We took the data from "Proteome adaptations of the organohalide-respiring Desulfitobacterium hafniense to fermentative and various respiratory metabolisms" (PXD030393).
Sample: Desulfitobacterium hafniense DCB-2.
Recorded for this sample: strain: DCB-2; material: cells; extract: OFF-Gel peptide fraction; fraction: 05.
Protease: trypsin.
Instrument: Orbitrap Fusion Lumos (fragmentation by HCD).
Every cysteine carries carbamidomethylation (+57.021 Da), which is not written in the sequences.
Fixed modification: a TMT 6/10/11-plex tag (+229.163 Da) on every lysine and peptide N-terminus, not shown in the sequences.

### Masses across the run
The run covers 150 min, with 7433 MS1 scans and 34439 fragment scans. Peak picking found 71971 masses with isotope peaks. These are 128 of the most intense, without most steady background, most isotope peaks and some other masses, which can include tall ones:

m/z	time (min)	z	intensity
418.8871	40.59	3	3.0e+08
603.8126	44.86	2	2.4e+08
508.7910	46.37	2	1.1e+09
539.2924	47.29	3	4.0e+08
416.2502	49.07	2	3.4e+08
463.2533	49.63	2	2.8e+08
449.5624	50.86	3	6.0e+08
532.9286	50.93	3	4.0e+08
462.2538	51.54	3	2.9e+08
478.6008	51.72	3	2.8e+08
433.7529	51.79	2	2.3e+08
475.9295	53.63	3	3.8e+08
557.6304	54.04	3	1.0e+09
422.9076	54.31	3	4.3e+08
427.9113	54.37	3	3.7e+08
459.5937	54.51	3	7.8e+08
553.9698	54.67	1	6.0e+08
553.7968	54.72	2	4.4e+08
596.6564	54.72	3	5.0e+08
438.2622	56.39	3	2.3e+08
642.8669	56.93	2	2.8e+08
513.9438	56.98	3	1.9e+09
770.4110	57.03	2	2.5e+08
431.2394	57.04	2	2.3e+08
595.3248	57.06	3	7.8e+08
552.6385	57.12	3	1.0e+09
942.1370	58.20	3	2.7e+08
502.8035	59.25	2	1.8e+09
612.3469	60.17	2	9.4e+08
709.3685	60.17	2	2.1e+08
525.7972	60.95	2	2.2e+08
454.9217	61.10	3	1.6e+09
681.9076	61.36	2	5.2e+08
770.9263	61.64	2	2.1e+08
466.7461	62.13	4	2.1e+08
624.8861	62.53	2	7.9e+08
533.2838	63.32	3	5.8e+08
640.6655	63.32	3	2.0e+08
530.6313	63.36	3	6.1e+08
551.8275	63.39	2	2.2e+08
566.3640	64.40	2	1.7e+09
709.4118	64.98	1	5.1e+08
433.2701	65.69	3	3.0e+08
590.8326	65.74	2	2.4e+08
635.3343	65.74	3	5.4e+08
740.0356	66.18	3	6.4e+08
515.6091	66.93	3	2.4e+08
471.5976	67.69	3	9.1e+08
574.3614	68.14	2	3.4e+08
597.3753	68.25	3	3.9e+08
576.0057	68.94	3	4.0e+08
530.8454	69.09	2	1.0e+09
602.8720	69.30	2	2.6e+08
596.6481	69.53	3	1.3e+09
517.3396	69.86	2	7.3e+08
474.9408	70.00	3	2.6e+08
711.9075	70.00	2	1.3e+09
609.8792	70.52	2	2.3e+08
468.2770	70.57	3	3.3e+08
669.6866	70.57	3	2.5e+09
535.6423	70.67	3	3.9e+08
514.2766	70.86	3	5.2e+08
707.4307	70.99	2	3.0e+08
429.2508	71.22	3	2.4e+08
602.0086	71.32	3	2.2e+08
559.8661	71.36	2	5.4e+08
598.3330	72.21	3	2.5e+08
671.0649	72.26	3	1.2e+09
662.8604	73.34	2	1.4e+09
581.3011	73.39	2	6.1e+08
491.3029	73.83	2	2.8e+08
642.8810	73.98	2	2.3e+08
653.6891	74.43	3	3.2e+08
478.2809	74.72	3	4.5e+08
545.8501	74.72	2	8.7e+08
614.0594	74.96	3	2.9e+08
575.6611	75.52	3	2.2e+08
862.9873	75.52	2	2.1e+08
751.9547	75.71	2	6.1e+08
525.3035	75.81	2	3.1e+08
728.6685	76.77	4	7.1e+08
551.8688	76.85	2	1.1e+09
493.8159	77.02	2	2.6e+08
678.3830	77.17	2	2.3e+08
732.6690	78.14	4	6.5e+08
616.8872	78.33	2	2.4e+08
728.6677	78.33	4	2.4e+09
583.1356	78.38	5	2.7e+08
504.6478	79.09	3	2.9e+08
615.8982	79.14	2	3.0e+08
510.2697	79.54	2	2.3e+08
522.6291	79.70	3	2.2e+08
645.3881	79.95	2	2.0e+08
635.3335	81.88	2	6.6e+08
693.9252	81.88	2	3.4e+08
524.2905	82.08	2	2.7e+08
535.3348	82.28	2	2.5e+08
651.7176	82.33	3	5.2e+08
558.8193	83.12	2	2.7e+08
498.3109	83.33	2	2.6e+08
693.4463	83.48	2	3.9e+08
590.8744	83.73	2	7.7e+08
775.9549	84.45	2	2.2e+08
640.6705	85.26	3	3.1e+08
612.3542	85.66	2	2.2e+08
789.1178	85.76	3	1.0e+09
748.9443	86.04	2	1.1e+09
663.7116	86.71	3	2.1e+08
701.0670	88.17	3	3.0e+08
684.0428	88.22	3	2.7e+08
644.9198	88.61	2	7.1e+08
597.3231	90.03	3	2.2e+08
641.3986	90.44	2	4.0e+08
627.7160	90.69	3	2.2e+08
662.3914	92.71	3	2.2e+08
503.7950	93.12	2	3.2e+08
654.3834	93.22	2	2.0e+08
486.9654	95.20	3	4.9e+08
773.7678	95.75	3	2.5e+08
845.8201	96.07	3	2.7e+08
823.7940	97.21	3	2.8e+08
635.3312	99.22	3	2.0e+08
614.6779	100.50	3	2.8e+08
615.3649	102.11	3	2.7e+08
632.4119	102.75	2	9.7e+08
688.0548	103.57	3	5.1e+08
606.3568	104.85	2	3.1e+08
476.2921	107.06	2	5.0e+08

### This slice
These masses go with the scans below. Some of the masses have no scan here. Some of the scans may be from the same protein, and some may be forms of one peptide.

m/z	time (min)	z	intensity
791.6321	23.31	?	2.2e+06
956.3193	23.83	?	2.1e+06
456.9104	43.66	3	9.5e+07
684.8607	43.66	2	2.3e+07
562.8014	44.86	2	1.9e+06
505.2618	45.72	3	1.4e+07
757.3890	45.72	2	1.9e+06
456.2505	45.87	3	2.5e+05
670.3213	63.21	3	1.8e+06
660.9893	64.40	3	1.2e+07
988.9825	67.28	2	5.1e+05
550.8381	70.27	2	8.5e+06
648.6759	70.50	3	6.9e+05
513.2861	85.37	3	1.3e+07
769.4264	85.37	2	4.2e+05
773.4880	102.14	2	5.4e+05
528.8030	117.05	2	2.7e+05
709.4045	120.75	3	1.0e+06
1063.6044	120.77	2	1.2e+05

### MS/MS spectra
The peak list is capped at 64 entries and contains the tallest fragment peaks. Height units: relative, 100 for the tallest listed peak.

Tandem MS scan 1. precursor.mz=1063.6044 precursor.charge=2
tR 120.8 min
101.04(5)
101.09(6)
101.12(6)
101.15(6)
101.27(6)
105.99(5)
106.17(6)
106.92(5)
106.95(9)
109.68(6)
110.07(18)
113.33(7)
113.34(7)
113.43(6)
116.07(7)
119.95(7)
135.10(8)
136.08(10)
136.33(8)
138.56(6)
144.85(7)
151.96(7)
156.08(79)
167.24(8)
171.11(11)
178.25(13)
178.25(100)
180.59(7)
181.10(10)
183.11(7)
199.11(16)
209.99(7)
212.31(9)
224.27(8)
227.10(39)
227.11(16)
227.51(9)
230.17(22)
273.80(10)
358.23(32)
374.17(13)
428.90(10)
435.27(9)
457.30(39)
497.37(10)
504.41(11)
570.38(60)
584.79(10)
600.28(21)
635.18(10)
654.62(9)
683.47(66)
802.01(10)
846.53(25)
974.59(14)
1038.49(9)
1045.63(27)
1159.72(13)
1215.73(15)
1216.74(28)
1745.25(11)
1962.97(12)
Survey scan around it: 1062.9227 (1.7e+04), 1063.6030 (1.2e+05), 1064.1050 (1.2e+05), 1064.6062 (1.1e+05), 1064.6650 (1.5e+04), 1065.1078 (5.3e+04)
Plausible peptides:
1) QVLIYQALGLPTPEFAH (0.99)
From: Glutamate--tRNA ligase (gltX, Q250Q8)
Peak identities: H immonium at 110.07; Y immonium at 136.08; y1 at 156.08; internal-LG at 171.11; internal-PT-H2O at 181.10; internal-PT at 199.11; internal-PE at 227.10; y2 at 227.11; cleaved tag at 230.17; b1 at 358.23; internal-PEF at 374.17; b2 at 457.30; b3 at 570.38; y5 at 600.28; b4 at 683.47; b5 at 846.53; b6 at 974.59; b7 at 1045.63; b9 at 1215.73

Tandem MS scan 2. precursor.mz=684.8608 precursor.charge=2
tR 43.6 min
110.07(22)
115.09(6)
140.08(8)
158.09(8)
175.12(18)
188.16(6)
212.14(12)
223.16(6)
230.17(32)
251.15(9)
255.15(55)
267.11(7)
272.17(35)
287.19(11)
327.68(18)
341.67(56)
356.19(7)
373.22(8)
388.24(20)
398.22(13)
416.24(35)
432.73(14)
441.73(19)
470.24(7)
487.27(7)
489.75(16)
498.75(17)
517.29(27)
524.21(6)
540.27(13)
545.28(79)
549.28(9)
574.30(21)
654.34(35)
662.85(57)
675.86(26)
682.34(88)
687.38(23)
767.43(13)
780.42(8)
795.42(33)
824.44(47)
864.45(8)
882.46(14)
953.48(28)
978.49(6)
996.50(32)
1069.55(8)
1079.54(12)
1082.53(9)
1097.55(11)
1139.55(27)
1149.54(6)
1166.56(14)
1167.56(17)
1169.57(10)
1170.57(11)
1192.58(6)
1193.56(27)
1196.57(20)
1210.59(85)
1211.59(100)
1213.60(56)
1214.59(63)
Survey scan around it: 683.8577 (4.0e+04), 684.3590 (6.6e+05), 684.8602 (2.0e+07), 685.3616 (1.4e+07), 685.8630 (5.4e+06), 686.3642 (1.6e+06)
Plausible peptides:
1) GEEHLSNTPR (0.99)
From: Glutamate--tRNA ligase (gltX, Q250Q8)
Peak identities: H immonium at 110.07; y1-NH3 at 158.09; y1 at 175.12; internal-HL-CO at 223.16; cleaved tag at 230.17; internal-HL at 251.15; y2-NH3 at 255.15; internal-EH at 267.11; y2 at 272.17; b1 at 287.19; y3-NH3 at 356.19; y3 at 373.22; a2 at 388.24; b5++ at 398.22; b2 at 416.24; b6-H2O++ at 432.73; b6++ at 441.73; y4-NH3 at 470.24; y4 at 487.27; b7-H2O++ at 489.75; b7++ at 498.75; a3 at 517.29; b8-H2O++ at 540.27; b3 at 545.28; b8++ at 549.28; y5 at 574.30; a4 at 654.34; parent-H2O++ at 675.86; b4 at 682.34; y6 at 687.38; a5 at 767.43; b5 at 795.42; y7 at 824.44; b6-H2O at 864.45; b6 at 882.46; y8 at 953.48; b7-H2O at 978.49; b7 at 996.50; a8 at 1069.55; b8-H2O at 1079.54; y9 at 1082.53; b8 at 1097.55

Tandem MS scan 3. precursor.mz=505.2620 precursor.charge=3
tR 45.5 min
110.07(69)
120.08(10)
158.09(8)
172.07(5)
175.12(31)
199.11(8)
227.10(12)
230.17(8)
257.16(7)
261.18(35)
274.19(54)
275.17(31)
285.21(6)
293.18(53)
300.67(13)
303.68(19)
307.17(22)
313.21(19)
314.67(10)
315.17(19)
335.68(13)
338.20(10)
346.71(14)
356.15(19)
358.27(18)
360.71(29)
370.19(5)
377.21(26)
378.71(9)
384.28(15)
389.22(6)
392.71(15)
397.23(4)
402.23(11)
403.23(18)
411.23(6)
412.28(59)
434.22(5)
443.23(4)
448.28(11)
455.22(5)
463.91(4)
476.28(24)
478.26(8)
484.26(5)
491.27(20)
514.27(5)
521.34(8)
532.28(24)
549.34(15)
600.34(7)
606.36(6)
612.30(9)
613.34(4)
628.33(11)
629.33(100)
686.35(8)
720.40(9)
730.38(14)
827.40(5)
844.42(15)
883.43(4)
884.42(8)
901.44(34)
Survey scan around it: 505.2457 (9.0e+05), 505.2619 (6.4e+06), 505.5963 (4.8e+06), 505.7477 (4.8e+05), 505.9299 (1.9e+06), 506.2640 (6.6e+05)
Plausible peptides:
1) M[+15.9949]VHGNTPEEVR (0.99)
From: NADPH-dependent FMN reductase (Dhaf_2588, B8FVA6)
Peak identities: H immonium at 110.07; y1-NH3 at 158.09; internal-GN at 172.07; y1 at 175.12; internal-TP at 199.11; internal-PE at 227.10; cleaved tag at 230.17; y2-NH3 at 257.16; y2 at 274.19; b3++ at 307.17; y5++ at 315.17; b4++ at 335.68; internal-PEE at 356.15; b1 at 377.21; b5++ at 392.71; y3 at 403.23; b2-CH4SO at 412.28; b6-H2O++ at 434.22; b6++ at 443.23; a2 at 448.28; internal-PEEV at 455.22; b2 at 476.28; y4-H2O at 514.27; y4 at 532.28; b3-CH4SO at 549.34; b4-CH4SO at 606.36; y5-NH3 at 612.30; b3 at 613.34; y5 at 629.33; b5-CH4SO at 720.40; y6 at 730.38; y7-NH3 at 827.40; y7 at 844.42; y8-H2O at 883.43; y8-NH3 at 884.42; y8 at 901.44

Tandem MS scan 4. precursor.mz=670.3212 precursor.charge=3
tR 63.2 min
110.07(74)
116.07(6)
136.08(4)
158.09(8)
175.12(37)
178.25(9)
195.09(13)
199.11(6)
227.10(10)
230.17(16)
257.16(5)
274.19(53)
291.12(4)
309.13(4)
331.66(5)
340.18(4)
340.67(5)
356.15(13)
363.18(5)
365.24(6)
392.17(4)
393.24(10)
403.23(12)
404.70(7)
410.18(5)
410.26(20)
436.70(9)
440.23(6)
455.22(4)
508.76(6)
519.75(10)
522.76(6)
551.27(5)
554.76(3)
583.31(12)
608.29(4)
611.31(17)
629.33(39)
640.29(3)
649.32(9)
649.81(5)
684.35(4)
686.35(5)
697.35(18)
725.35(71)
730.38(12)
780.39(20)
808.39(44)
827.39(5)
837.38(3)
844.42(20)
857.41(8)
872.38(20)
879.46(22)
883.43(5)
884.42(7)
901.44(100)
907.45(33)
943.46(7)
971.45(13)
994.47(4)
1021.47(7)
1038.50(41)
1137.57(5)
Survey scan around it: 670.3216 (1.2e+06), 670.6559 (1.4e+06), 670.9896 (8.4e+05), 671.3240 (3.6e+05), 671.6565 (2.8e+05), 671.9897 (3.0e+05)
Compared with scan 3, the neutral mass is about 495.18 Da heavier. Shared peaks include scan 3's y1, y2, y3, y5, y6, y7 and y8. Shifted by that mass, divided by the ion's charge: scan 3's b1 to 872.38 (b4 here), b2 to 971.45 (b5 here), b3++ to 554.76 (b6++ here), b5++ to 640.29 (b8++ here).
Plausible peptides:
1) YW[+31.9898]NM[+15.9949]VHGNTPEEVR (0.90)
From: NADPH-dependent FMN reductase (Dhaf_2588, B8FVA6)
Peak identities: H immonium at 110.07; Y immonium at 136.08; y1-NH3 at 158.09; y1 at 175.12; internal-HG at 195.09; internal-TP at 199.11; internal-PE at 227.10; cleaved tag at 230.17; y2-NH3 at 257.16; y2 at 274.19; internal-HGN at 309.13; internal-PEE at 356.15; a1 at 365.24; b1 at 393.24; y3 at 403.23; internal-HGNT at 410.18; internal-PEEV at 455.22; y9++ at 519.75; b6++ at 554.76; a2 at 583.31; b2 at 611.31; y5 at 629.33; b8++ at 640.29; a3 at 697.35; b3 at 725.35; y6 at 730.38; b4-CH4SO at 808.39; y7-NH3 at 827.39; y7 at 844.42; b4 at 872.38; y8-H2O at 883.43; y8-NH3 at 884.42; y8 at 901.44; b5-CH4SO at 907.45; a5 at 943.46; b5 at 971.45; y9-NH3 at 1021.47; y9 at 1038.50; y10 at 1137.57

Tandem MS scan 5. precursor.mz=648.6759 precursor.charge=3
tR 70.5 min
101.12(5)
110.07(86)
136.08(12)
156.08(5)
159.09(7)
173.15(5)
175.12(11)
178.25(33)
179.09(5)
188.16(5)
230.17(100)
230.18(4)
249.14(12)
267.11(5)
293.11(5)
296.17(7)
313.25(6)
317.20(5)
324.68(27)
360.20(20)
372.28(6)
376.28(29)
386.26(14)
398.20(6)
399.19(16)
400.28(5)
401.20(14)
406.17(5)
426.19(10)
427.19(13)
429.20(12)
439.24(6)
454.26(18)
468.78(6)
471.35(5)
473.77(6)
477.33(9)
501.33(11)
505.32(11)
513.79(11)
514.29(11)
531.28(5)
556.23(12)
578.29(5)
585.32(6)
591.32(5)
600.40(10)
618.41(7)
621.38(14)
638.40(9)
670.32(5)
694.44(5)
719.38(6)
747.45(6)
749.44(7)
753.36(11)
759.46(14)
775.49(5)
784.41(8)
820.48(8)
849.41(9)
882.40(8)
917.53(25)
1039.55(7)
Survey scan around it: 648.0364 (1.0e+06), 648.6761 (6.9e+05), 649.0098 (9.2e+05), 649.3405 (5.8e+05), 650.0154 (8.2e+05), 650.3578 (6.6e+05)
Plausible peptides:
1) SHHGAWYEEIEK (0.99)
From: Formate dehydrogenase, gamma subunit (Dhaf_4269, B8FUK4)
Peak identities: H immonium at 110.07; Y immonium at 136.08; W immonium at 159.09; cleaved tag at 230.17; b3++ at 296.17; b1 at 317.20; b4++ at 324.68; b5++ at 360.20; y1 at 376.28; b2 at 454.26; y2 at 505.32; b3 at 591.32; y3-H2O at 600.40; y3 at 618.41; b5 at 719.38; y4 at 747.45; y6 at 1039.55

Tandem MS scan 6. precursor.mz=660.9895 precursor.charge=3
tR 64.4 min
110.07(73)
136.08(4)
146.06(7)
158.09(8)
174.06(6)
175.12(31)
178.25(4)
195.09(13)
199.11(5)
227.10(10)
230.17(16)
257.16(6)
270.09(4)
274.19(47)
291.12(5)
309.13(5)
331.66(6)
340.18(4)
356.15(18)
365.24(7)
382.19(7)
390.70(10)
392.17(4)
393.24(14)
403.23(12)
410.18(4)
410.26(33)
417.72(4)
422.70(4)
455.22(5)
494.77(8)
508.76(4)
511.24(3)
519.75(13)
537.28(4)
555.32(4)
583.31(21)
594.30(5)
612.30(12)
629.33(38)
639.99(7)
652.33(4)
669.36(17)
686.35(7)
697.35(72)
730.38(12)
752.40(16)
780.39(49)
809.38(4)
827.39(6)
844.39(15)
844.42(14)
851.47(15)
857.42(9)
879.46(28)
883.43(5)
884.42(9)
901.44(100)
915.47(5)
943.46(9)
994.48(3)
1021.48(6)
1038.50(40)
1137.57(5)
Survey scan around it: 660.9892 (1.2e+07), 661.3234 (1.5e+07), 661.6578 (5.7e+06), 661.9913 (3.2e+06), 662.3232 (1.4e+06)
Relative to scan 4, this peptide measures about 28.00 Da lighter. Recurring here: that scan's y3, y5, y6, y7, y8, y9, y9++ and y10. Moved by the same mass: scan 4's b2 to 583.31, b3 to 697.35, b4 to 844.39, b5 to 943.46.
Plausible peptides:
1) YW[+3.9949]NM[+15.9949]VHGNTPEEVR (0.90)
From: NADPH-dependent FMN reductase (Dhaf_2588, B8FVA6)
Peak identities: H immonium at 110.07; Y immonium at 136.08; y1-NH3 at 158.09; y1 at 175.12; internal-HG at 195.09; internal-TP at 199.11; internal-PE at 227.10; cleaved tag at 230.17; y2-NH3 at 257.16; y2 at 274.19; internal-HGN at 309.13; internal-PEE at 356.15; a1 at 365.24; b1 at 393.24; y3 at 403.23; internal-HGNT at 410.18; internal-PEEV at 455.22; y9-NH3++ at 511.24; y9++ at 519.75; a2 at 555.32; b2 at 583.31; y5-NH3 at 612.30; y5 at 629.33; a3 at 669.36; b3 at 697.35; y6 at 730.38; b4-CH4SO at 780.39; y7-NH3 at 827.39; b4 at 844.39; y7 at 844.42; b5-CH4SO at 879.46; y8-H2O at 883.43; y8-NH3 at 884.42; y8 at 901.44; a5 at 915.47; b5 at 943.46; y9-NH3 at 1021.48; y9 at 1038.50; y10 at 1137.57

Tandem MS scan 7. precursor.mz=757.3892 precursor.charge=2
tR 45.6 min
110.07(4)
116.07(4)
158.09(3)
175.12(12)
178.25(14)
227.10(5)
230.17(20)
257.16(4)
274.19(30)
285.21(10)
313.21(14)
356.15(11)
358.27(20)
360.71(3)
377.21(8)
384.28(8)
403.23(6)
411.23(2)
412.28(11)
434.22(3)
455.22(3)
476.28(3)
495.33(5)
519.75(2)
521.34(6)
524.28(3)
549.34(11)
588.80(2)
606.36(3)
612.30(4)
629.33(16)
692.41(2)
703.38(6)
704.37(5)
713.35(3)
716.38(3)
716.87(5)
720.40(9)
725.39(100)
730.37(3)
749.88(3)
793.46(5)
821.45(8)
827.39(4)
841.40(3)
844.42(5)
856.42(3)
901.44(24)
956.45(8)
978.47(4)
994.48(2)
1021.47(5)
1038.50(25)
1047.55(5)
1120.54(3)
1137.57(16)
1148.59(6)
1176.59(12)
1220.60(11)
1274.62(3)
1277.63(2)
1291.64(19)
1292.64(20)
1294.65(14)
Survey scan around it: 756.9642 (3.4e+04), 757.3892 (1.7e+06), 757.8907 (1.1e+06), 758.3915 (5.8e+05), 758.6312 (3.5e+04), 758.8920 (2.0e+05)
The same neutral mass as scan 3, at another charge and at about the same time. The peaks in common include that scan's b2, y1, y2, y3, y5, y6, y7 and y8.
Plausible peptides:
1) M[+15.9949]VHGNTPEEVR (0.99)
From: NADPH-dependent FMN reductase (Dhaf_2588, B8FVA6)
Peak identities: H immonium at 110.07; y1-NH3 at 158.09; y1 at 175.12; cleaved tag at 230.17; y2-NH3 at 257.16; y2 at 274.19; internal-PEE at 356.15; b1 at 377.21; y3 at 403.23; b2-CH4SO at 412.28; b6-H2O++ at 434.22; internal-PEEV at 455.22; b2 at 476.28; y9++ at 519.75; b3-CH4SO at 549.34; b4-CH4SO at 606.36; y5-NH3 at 612.30; y5 at 629.33; y6-NH3 at 713.35; b5-CH4SO at 720.40; parent-CH4SO++ at 725.39; y6 at 730.37; b6-CH4SO at 821.45; y7-NH3 at 827.39; y7 at 844.42; y8 at 901.44; y9-NH3 at 1021.47; y9 at 1038.50; b8-CH4SO at 1047.55; y10-NH3 at 1120.54; y10 at 1137.57; b9-CH4SO at 1176.59

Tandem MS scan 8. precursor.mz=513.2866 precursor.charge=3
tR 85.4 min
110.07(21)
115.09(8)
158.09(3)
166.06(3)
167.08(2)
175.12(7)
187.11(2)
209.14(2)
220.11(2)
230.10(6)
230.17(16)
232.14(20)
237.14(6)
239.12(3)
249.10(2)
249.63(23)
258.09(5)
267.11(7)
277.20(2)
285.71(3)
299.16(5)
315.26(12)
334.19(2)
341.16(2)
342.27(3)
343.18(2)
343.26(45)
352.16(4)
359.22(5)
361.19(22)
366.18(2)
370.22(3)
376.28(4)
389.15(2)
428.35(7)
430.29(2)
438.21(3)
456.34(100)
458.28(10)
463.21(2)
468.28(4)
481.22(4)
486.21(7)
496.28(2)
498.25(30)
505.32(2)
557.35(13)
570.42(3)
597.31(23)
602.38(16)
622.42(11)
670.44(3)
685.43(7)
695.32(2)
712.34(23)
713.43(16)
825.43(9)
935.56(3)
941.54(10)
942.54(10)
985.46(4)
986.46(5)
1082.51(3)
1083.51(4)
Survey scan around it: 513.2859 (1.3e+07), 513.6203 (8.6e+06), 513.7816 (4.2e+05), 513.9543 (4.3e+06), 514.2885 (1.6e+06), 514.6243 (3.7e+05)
Plausible peptides:
1) IIPCLDVHEGR (0.99)
From: Imidazole glycerol phosphate synthase subunit HisF (hisF, B8FP24)
Peak identities: H immonium at 110.07; y1-NH3 at 158.09; y1 at 175.12; internal-VH-CO at 209.14; internal-PC-CO at 230.10; cleaved tag at 230.17; y2 at 232.14; internal-VH at 237.14; internal-HE-CO at 239.12; internal-HE-H2O at 249.10; y4++ at 249.63; internal-PC at 258.09; internal-HE at 267.11; y5++ at 299.16; a1 at 315.26; y3-H2O at 343.18; b1 at 343.26; internal-DVH at 352.16; y3 at 361.19; internal-VHE at 366.18; internal-CLD at 389.15; a2 at 428.35; b2 at 456.34; y4-NH3 at 481.22; internal-PCLD at 486.21; y4 at 498.25; y5 at 597.31; a4 at 685.43; y6-NH3 at 695.32; y6 at 712.34; b4 at 713.43; y7 at 825.43; b6 at 941.54; b6 13C at 942.54; y8 at 985.46; y8 13C at 986.46; y9 at 1082.51

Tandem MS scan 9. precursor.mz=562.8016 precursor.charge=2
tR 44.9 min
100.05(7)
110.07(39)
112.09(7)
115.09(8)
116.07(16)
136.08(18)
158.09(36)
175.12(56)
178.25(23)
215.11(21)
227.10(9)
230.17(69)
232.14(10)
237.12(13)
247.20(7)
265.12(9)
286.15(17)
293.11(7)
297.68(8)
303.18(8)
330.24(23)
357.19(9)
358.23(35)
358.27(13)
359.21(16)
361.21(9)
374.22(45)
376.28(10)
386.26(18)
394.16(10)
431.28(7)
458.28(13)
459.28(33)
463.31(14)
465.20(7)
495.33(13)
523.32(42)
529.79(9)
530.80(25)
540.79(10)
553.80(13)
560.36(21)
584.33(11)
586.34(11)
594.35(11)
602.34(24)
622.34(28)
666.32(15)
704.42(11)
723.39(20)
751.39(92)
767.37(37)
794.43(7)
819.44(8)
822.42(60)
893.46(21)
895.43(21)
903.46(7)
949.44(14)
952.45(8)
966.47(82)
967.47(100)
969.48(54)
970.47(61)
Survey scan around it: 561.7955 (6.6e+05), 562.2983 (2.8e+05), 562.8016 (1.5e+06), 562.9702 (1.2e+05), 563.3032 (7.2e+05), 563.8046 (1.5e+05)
Plausible peptides:
1) QTYEAAGR (0.99)
From: Glutamate--tRNA ligase (gltX, Q250Q8)
Peak identities: R-NH3 immonium at 112.09; Y immonium at 136.08; y1-NH3 at 158.09; y1 at 175.12; y2-NH3 at 215.11; cleaved tag at 230.17; y2 at 232.14; y3-NH3 at 286.15; y3 at 303.18; a1 at 330.24; y4-NH3 at 357.19; b1 at 358.23; y4 at 374.22; internal-TYE at 394.16; a2 at 431.28; b2 at 459.28; internal-TYEA at 465.20; parent-H2O++ at 553.80; a3 at 594.35; b3 at 622.34; y6 at 666.32; a4 at 723.39; b4 at 751.39; y7 at 767.37; a5 at 794.43; b5 at 822.42; b6 at 893.46

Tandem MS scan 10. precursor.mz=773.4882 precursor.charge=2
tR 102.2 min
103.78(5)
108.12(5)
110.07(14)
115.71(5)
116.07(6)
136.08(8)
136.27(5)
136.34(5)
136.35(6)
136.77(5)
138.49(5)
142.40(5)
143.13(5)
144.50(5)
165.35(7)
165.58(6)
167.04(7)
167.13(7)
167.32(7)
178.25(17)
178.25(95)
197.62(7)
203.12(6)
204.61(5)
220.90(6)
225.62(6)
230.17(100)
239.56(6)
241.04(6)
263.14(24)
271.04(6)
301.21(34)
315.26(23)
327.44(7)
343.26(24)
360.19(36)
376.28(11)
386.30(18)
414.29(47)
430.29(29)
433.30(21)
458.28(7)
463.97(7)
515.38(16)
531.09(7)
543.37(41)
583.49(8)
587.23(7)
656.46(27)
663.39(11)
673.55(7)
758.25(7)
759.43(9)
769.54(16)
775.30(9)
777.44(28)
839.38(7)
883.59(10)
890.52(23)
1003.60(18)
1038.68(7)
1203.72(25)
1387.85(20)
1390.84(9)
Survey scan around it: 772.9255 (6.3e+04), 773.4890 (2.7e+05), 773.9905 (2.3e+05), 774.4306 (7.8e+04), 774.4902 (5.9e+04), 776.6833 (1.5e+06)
Plausible peptides:
1) ISLILNTEGK (0.99)
From: Glutamate--tRNA ligase (gltX, Q250Q8)
Peak identities: cleaved tag at 230.17; a1 at 315.26; b1 at 343.26; y1 at 376.28; b2 at 430.29; y2 at 433.30; a3 at 515.38; b3 at 543.37; b4 at 656.46; y4 at 663.39; y5-H2O at 759.43; b5 at 769.54; y5 at 777.44; b6 at 883.59; y6 at 890.52; y7 at 1003.60; y9 at 1203.72

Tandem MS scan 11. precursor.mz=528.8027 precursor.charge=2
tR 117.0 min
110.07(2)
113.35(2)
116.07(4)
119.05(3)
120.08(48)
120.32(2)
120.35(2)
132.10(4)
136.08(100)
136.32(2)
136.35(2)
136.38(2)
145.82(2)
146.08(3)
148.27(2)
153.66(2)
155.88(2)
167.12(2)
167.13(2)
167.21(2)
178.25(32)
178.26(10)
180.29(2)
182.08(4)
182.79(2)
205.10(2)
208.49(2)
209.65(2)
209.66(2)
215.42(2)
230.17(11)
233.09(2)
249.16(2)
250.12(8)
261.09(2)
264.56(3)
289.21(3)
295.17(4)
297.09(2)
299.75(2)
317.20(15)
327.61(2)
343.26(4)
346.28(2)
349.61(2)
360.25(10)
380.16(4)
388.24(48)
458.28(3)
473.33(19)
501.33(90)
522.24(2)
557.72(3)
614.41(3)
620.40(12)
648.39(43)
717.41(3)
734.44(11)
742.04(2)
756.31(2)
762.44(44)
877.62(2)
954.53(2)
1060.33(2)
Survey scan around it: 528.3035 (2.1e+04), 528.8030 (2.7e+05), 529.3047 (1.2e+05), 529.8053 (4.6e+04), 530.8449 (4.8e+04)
Plausible peptides:
1) SALFNYL (0.95)
From: Glutamate--tRNA ligase (gltX, Q250Q8)
Peak identities: F immonium at 120.08; y1 at 132.10; Y immonium at 136.08; cleaved tag at 230.17; a1 at 289.21; y2 at 295.17; b1 at 317.20; a2 at 360.25; b2 at 388.24; a3 at 473.33; b3 at 501.33; a4 at 620.40; b4 at 648.39; a5 at 734.44; b5 at 762.44

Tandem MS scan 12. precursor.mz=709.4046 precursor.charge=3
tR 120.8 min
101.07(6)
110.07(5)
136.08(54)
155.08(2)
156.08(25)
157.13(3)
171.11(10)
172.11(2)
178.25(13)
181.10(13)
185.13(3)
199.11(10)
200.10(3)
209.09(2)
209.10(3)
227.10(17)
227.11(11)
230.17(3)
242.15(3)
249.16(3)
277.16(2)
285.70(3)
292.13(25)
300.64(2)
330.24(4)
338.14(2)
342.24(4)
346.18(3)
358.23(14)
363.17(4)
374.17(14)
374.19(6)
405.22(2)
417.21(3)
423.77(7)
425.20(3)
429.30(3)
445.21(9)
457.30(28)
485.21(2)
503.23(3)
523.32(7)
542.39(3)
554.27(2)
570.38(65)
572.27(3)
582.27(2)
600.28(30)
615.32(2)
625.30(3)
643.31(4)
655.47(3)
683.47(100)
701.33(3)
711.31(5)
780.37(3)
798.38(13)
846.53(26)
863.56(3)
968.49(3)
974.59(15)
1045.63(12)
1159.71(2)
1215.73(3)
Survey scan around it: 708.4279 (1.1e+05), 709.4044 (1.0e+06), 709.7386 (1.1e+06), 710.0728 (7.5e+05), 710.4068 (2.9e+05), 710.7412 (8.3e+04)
The same neutral mass as scan 1, in a different charge state and at about the same time. Shared peaks include scan 1's b4, b5, b6, b7, b9, y1, y2 and y5.
Plausible peptides:
1) QVLIYQALGLPTPEFAH (0.99)
From: Glutamate--tRNA ligase (gltX, Q250Q8)
Peak identities: Q immonium at 101.07; H immonium at 110.07; Y immonium at 136.08; y1 at 156.08; internal-AL-CO at 157.13; internal-LG at 171.11; internal-QA-CO at 172.11; internal-PT-H2O at 181.10; internal-AL at 185.13; internal-PT at 199.11; internal-QA at 200.10; internal-PE-H2O at 209.09; y2-H2O at 209.10; internal-PE at 227.10; y2 at 227.11; cleaved tag at 230.17; internal-ALG at 242.15; internal-IY-CO at 249.16; internal-IY at 277.16; internal-YQ at 292.13; y5++ at 300.64; a1 at 330.24; b1 at 358.23; internal-YQA at 363.17; internal-PEF at 374.17; y3 at 374.19; internal-IYQ at 405.22; internal-PTPE at 425.20; a2 at 429.30; internal-PEFA at 445.21; b2 at 457.30; y4 at 503.23; a3 at 542.39; b3 at 570.38; internal-PTPEF at 572.27; y5-H2O at 582.27; y5 at 600.28; internal-PTPEFA at 643.31; a4 at 655.47; b4 at 683.47; y6 at 701.33; y7-H2O at 780.37; y7 at 798.38; b5 at 846.53; y9 at 968.49; b6 at 974.59; b7 at 1045.63; b9 at 1215.73

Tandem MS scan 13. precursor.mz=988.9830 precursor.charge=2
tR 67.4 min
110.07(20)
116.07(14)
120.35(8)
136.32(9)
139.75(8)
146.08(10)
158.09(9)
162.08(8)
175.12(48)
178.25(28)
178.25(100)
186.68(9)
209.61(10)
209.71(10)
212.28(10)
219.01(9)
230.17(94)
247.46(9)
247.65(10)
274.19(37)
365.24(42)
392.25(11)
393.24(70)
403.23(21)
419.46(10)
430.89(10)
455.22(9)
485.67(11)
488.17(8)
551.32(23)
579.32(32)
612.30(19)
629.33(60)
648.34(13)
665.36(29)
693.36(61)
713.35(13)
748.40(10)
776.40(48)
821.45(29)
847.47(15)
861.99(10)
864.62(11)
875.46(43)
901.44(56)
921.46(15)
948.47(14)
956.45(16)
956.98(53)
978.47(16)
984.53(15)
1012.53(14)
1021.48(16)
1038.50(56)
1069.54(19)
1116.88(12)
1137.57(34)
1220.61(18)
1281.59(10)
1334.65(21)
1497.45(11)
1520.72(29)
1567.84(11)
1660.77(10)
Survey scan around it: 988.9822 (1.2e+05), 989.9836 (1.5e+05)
Relative to scan 6, this peptide measures about 4.00 Da lighter. The peaks in common include that scan's b1, y1, y2, y3, y5, y8, y9 and y10. Shifted by that mass: that scan's b2 to 579.32, b3 to 693.36.
Plausible peptides:
1) YWNM[+15.9949]VHGNTPEEVR (0.99)
From: NADPH-dependent FMN reductase (Dhaf_2588, B8FVA6)
Peak identities: H immonium at 110.07; y1-NH3 at 158.09; y1 at 175.12; cleaved tag at 230.17; y2 at 274.19; a1 at 365.24; b1 at 393.24; y3 at 403.23; internal-PEEV at 455.22; a2 at 551.32; b2 at 579.32; y5-NH3 at 612.30; y5 at 629.33; a3 at 665.36; b3 at 693.36; y6-NH3 at 713.35; b4-CH4SO at 776.40; b5-CH4SO at 875.46; y8 at 901.44; b5-H2O at 921.46; parent-CH4SO++ at 956.98; b6-CH4SO at 1012.53; y9-NH3 at 1021.48; y9 at 1038.50; b7-CH4SO at 1069.54; y10 at 1137.57; y11-CH4SO at 1220.61; y12-CH4SO at 1334.65; y13-CH4SO at 1520.72

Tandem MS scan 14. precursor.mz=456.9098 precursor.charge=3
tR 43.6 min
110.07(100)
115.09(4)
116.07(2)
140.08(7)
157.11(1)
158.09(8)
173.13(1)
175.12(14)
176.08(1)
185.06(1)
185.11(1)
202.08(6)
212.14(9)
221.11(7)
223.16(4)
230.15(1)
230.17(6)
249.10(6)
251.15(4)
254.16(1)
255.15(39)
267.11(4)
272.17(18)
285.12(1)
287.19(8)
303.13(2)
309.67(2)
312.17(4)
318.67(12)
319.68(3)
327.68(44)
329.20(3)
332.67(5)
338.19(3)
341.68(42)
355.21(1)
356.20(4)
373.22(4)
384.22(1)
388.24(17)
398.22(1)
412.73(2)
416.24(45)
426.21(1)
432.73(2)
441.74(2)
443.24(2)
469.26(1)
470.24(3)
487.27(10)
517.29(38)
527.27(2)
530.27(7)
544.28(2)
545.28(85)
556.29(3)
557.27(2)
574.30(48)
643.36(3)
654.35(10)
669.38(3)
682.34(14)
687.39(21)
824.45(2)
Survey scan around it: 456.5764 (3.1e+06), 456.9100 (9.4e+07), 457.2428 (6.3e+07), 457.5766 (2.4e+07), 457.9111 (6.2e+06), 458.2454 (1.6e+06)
Same neutral mass as scan 2, in a different charge state and at about the same time. Recurring here: scan 2's b6++, y1, y2, y3, y4, y5, y6 and y7.
Plausible peptides:
1) GEEHLSNTPR (0.99)
From: Glutamate--tRNA ligase (gltX, Q250Q8)
Peak identities: H immonium at 110.07; y1-H2O at 157.11; y1-NH3 at 158.09; y1 at 175.12; internal-SN at 202.08; internal-HL-CO at 223.16; cleaved tag at 230.17; internal-EH-H2O at 249.10; internal-HL at 251.15; y2-H2O at 254.16; y2-NH3 at 255.15; internal-EH at 267.11; y2 at 272.17; internal-SNT-H2O at 285.12; b1 at 287.19; internal-SNT at 303.13; b4-H2O++ at 332.67; internal-HLS at 338.19; b4++ at 341.68; y3-H2O at 355.21; y3-NH3 at 356.20; y3 at 373.22; a2 at 388.24; b5++ at 398.22; y7++ at 412.73; b2 at 416.24; b6-H2O++ at 432.73; b6++ at 441.74; y4-H2O at 469.26; y4-NH3 at 470.24; y4 at 487.27; a3 at 517.29; b3-H2O at 527.27; b3 at 545.28; y5-H2O at 556.29; y5-NH3 at 557.27; y5 at 574.30; a4 at 654.35; y6-H2O at 669.38; b4 at 682.34; y6 at 687.39; y7 at 824.45

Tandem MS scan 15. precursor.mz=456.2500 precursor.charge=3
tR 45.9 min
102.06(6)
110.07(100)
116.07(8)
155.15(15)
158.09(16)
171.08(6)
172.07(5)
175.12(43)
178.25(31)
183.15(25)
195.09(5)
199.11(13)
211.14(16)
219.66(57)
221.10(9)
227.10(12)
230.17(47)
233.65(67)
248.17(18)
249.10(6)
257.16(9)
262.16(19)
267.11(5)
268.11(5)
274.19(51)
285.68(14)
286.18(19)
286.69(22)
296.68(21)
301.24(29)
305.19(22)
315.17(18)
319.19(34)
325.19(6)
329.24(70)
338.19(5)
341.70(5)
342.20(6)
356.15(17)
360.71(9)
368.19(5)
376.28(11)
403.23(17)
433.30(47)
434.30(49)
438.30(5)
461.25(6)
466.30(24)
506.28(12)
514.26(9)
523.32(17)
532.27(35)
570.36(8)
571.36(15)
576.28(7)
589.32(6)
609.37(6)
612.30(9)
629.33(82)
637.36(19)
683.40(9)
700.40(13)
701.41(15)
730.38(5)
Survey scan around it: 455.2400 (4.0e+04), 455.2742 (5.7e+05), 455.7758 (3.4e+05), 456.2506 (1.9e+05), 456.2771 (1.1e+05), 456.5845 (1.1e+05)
Relative to scan 7, this peptide measures about 147.04 Da lighter. Recurring here: that scan's y1, y2, y3, y5 and y6. Shifted by that mass: scan 7's b2 to 329.24 (b1 here).
Plausible peptides:
1) VHGNTPEEVR (0.99)
From: NADPH-dependent FMN reductase (Dhaf_2588, B8FVA6)
Peak identities: E immonium at 102.06; H immonium at 110.07; y1-NH3 at 158.09; internal-GN at 172.07; y1 at 175.12; internal-HG at 195.09; internal-TP at 199.11; internal-PE at 227.10; cleaved tag at 230.17; b2++ at 233.65; y2-NH3 at 257.16; b3++ at 262.16; y2 at 274.19; a1 at 301.24; y5++ at 315.17; b4++ at 319.19; b1 at 329.24; internal-PEE at 356.15; b5-H2O++ at 360.71; y3 at 403.23; a2 at 438.30; b2 at 466.30; y4-H2O at 514.26; b3 at 523.32; y4 at 532.27; a4 at 609.37; y5-NH3 at 612.30; y5 at 629.33; b4 at 637.36; y6 at 730.38

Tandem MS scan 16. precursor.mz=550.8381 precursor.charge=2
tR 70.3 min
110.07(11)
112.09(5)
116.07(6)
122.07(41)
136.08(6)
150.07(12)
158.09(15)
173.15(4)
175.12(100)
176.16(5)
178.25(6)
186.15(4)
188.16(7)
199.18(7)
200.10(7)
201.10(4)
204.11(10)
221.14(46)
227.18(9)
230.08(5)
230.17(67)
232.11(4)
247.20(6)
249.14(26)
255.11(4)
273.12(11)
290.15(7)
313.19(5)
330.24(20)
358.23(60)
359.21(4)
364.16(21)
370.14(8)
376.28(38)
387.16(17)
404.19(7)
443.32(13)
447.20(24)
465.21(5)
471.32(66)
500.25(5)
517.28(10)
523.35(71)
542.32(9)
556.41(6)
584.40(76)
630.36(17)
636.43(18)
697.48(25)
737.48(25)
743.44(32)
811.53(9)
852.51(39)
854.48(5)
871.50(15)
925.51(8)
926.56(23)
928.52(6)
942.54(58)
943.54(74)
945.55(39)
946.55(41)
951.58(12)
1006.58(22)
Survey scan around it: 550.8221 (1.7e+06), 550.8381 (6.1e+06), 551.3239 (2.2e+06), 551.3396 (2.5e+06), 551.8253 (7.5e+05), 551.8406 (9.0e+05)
Plausible peptides:
1) QILINDR (0.99)
From: Glutamate--tRNA ligase (gltX, Q250Q8)
Peak identities: R-NH3 immonium at 112.09; y1-NH3 at 158.09; y1 at 175.12; cleaved tag at 230.17; y2-NH3 at 273.12; y2 at 290.15; a1 at 330.24; b1 at 358.23; y3-NH3 at 387.16; y3 at 404.19; a2 at 443.32; b2 at 471.32; y4-NH3 at 500.25; y4 at 517.28; parent-NH3++ at 542.32; a3 at 556.41; b3 at 584.40; y5 at 630.36; b4 at 697.48; y6 at 743.44; b5 at 811.53; b6 at 926.56

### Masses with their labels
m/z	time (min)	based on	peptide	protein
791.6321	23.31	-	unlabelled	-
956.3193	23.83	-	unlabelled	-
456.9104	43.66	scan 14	GEEHLSNTPR	gltX
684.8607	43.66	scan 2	GEEHLSNTPR	gltX
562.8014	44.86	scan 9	QTYEAAGR	gltX
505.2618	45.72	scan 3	M[+15.9949]VHGNTPEEVR	NADPH-dependent FMN reductase (B8FVA6)
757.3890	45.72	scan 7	M[+15.9949]VHGNTPEEVR	NADPH-dependent FMN reductase (B8FVA6)
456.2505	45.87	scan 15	VHGNTPEEVR	NADPH-dependent FMN reductase (B8FVA6)
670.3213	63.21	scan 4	YW[+31.9898]NM[+15.9949]VHGNTPEEVR	NADPH-dependent FMN reductase (B8FVA6)
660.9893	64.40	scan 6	YW[+3.9949]NM[+15.9949]VHGNTPEEVR	NADPH-dependent FMN reductase (B8FVA6)
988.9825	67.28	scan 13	YWNM[+15.9949]VHGNTPEEVR	NADPH-dependent FMN reductase (B8FVA6)
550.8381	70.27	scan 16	QILINDR	gltX
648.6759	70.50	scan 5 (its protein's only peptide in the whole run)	SHHGAWYEEIEK	Formate dehydrogenase, gamma subunit (B8FUK4) (rests on one peptide)
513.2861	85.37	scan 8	IIPCLDVHEGR	hisF
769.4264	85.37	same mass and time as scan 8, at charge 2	IIPCLDVHEGR	hisF
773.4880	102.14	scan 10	ISLILNTEGK	gltX
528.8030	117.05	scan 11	SALFNYL	gltX
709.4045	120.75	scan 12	QVLIYQALGLPTPEFAH	gltX
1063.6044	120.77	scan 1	QVLIYQALGLPTPEFAH	gltX

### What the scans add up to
- Scans 1, 2, 9, 10, 11, 12, 14 and 16: 6 peptides of Glutamate--tRNA ligase (gltX, Q250Q8). These scans cover residues 21-27, 141-148, 161-167 and 212-248 of its 488 residues.
- Scans 3, 4, 6, 7, 13 and 15: 3 peptides of NADPH-dependent FMN reductase (Dhaf_2588, B8FVA6). These scans cover residues 151-164 of its 210 residues.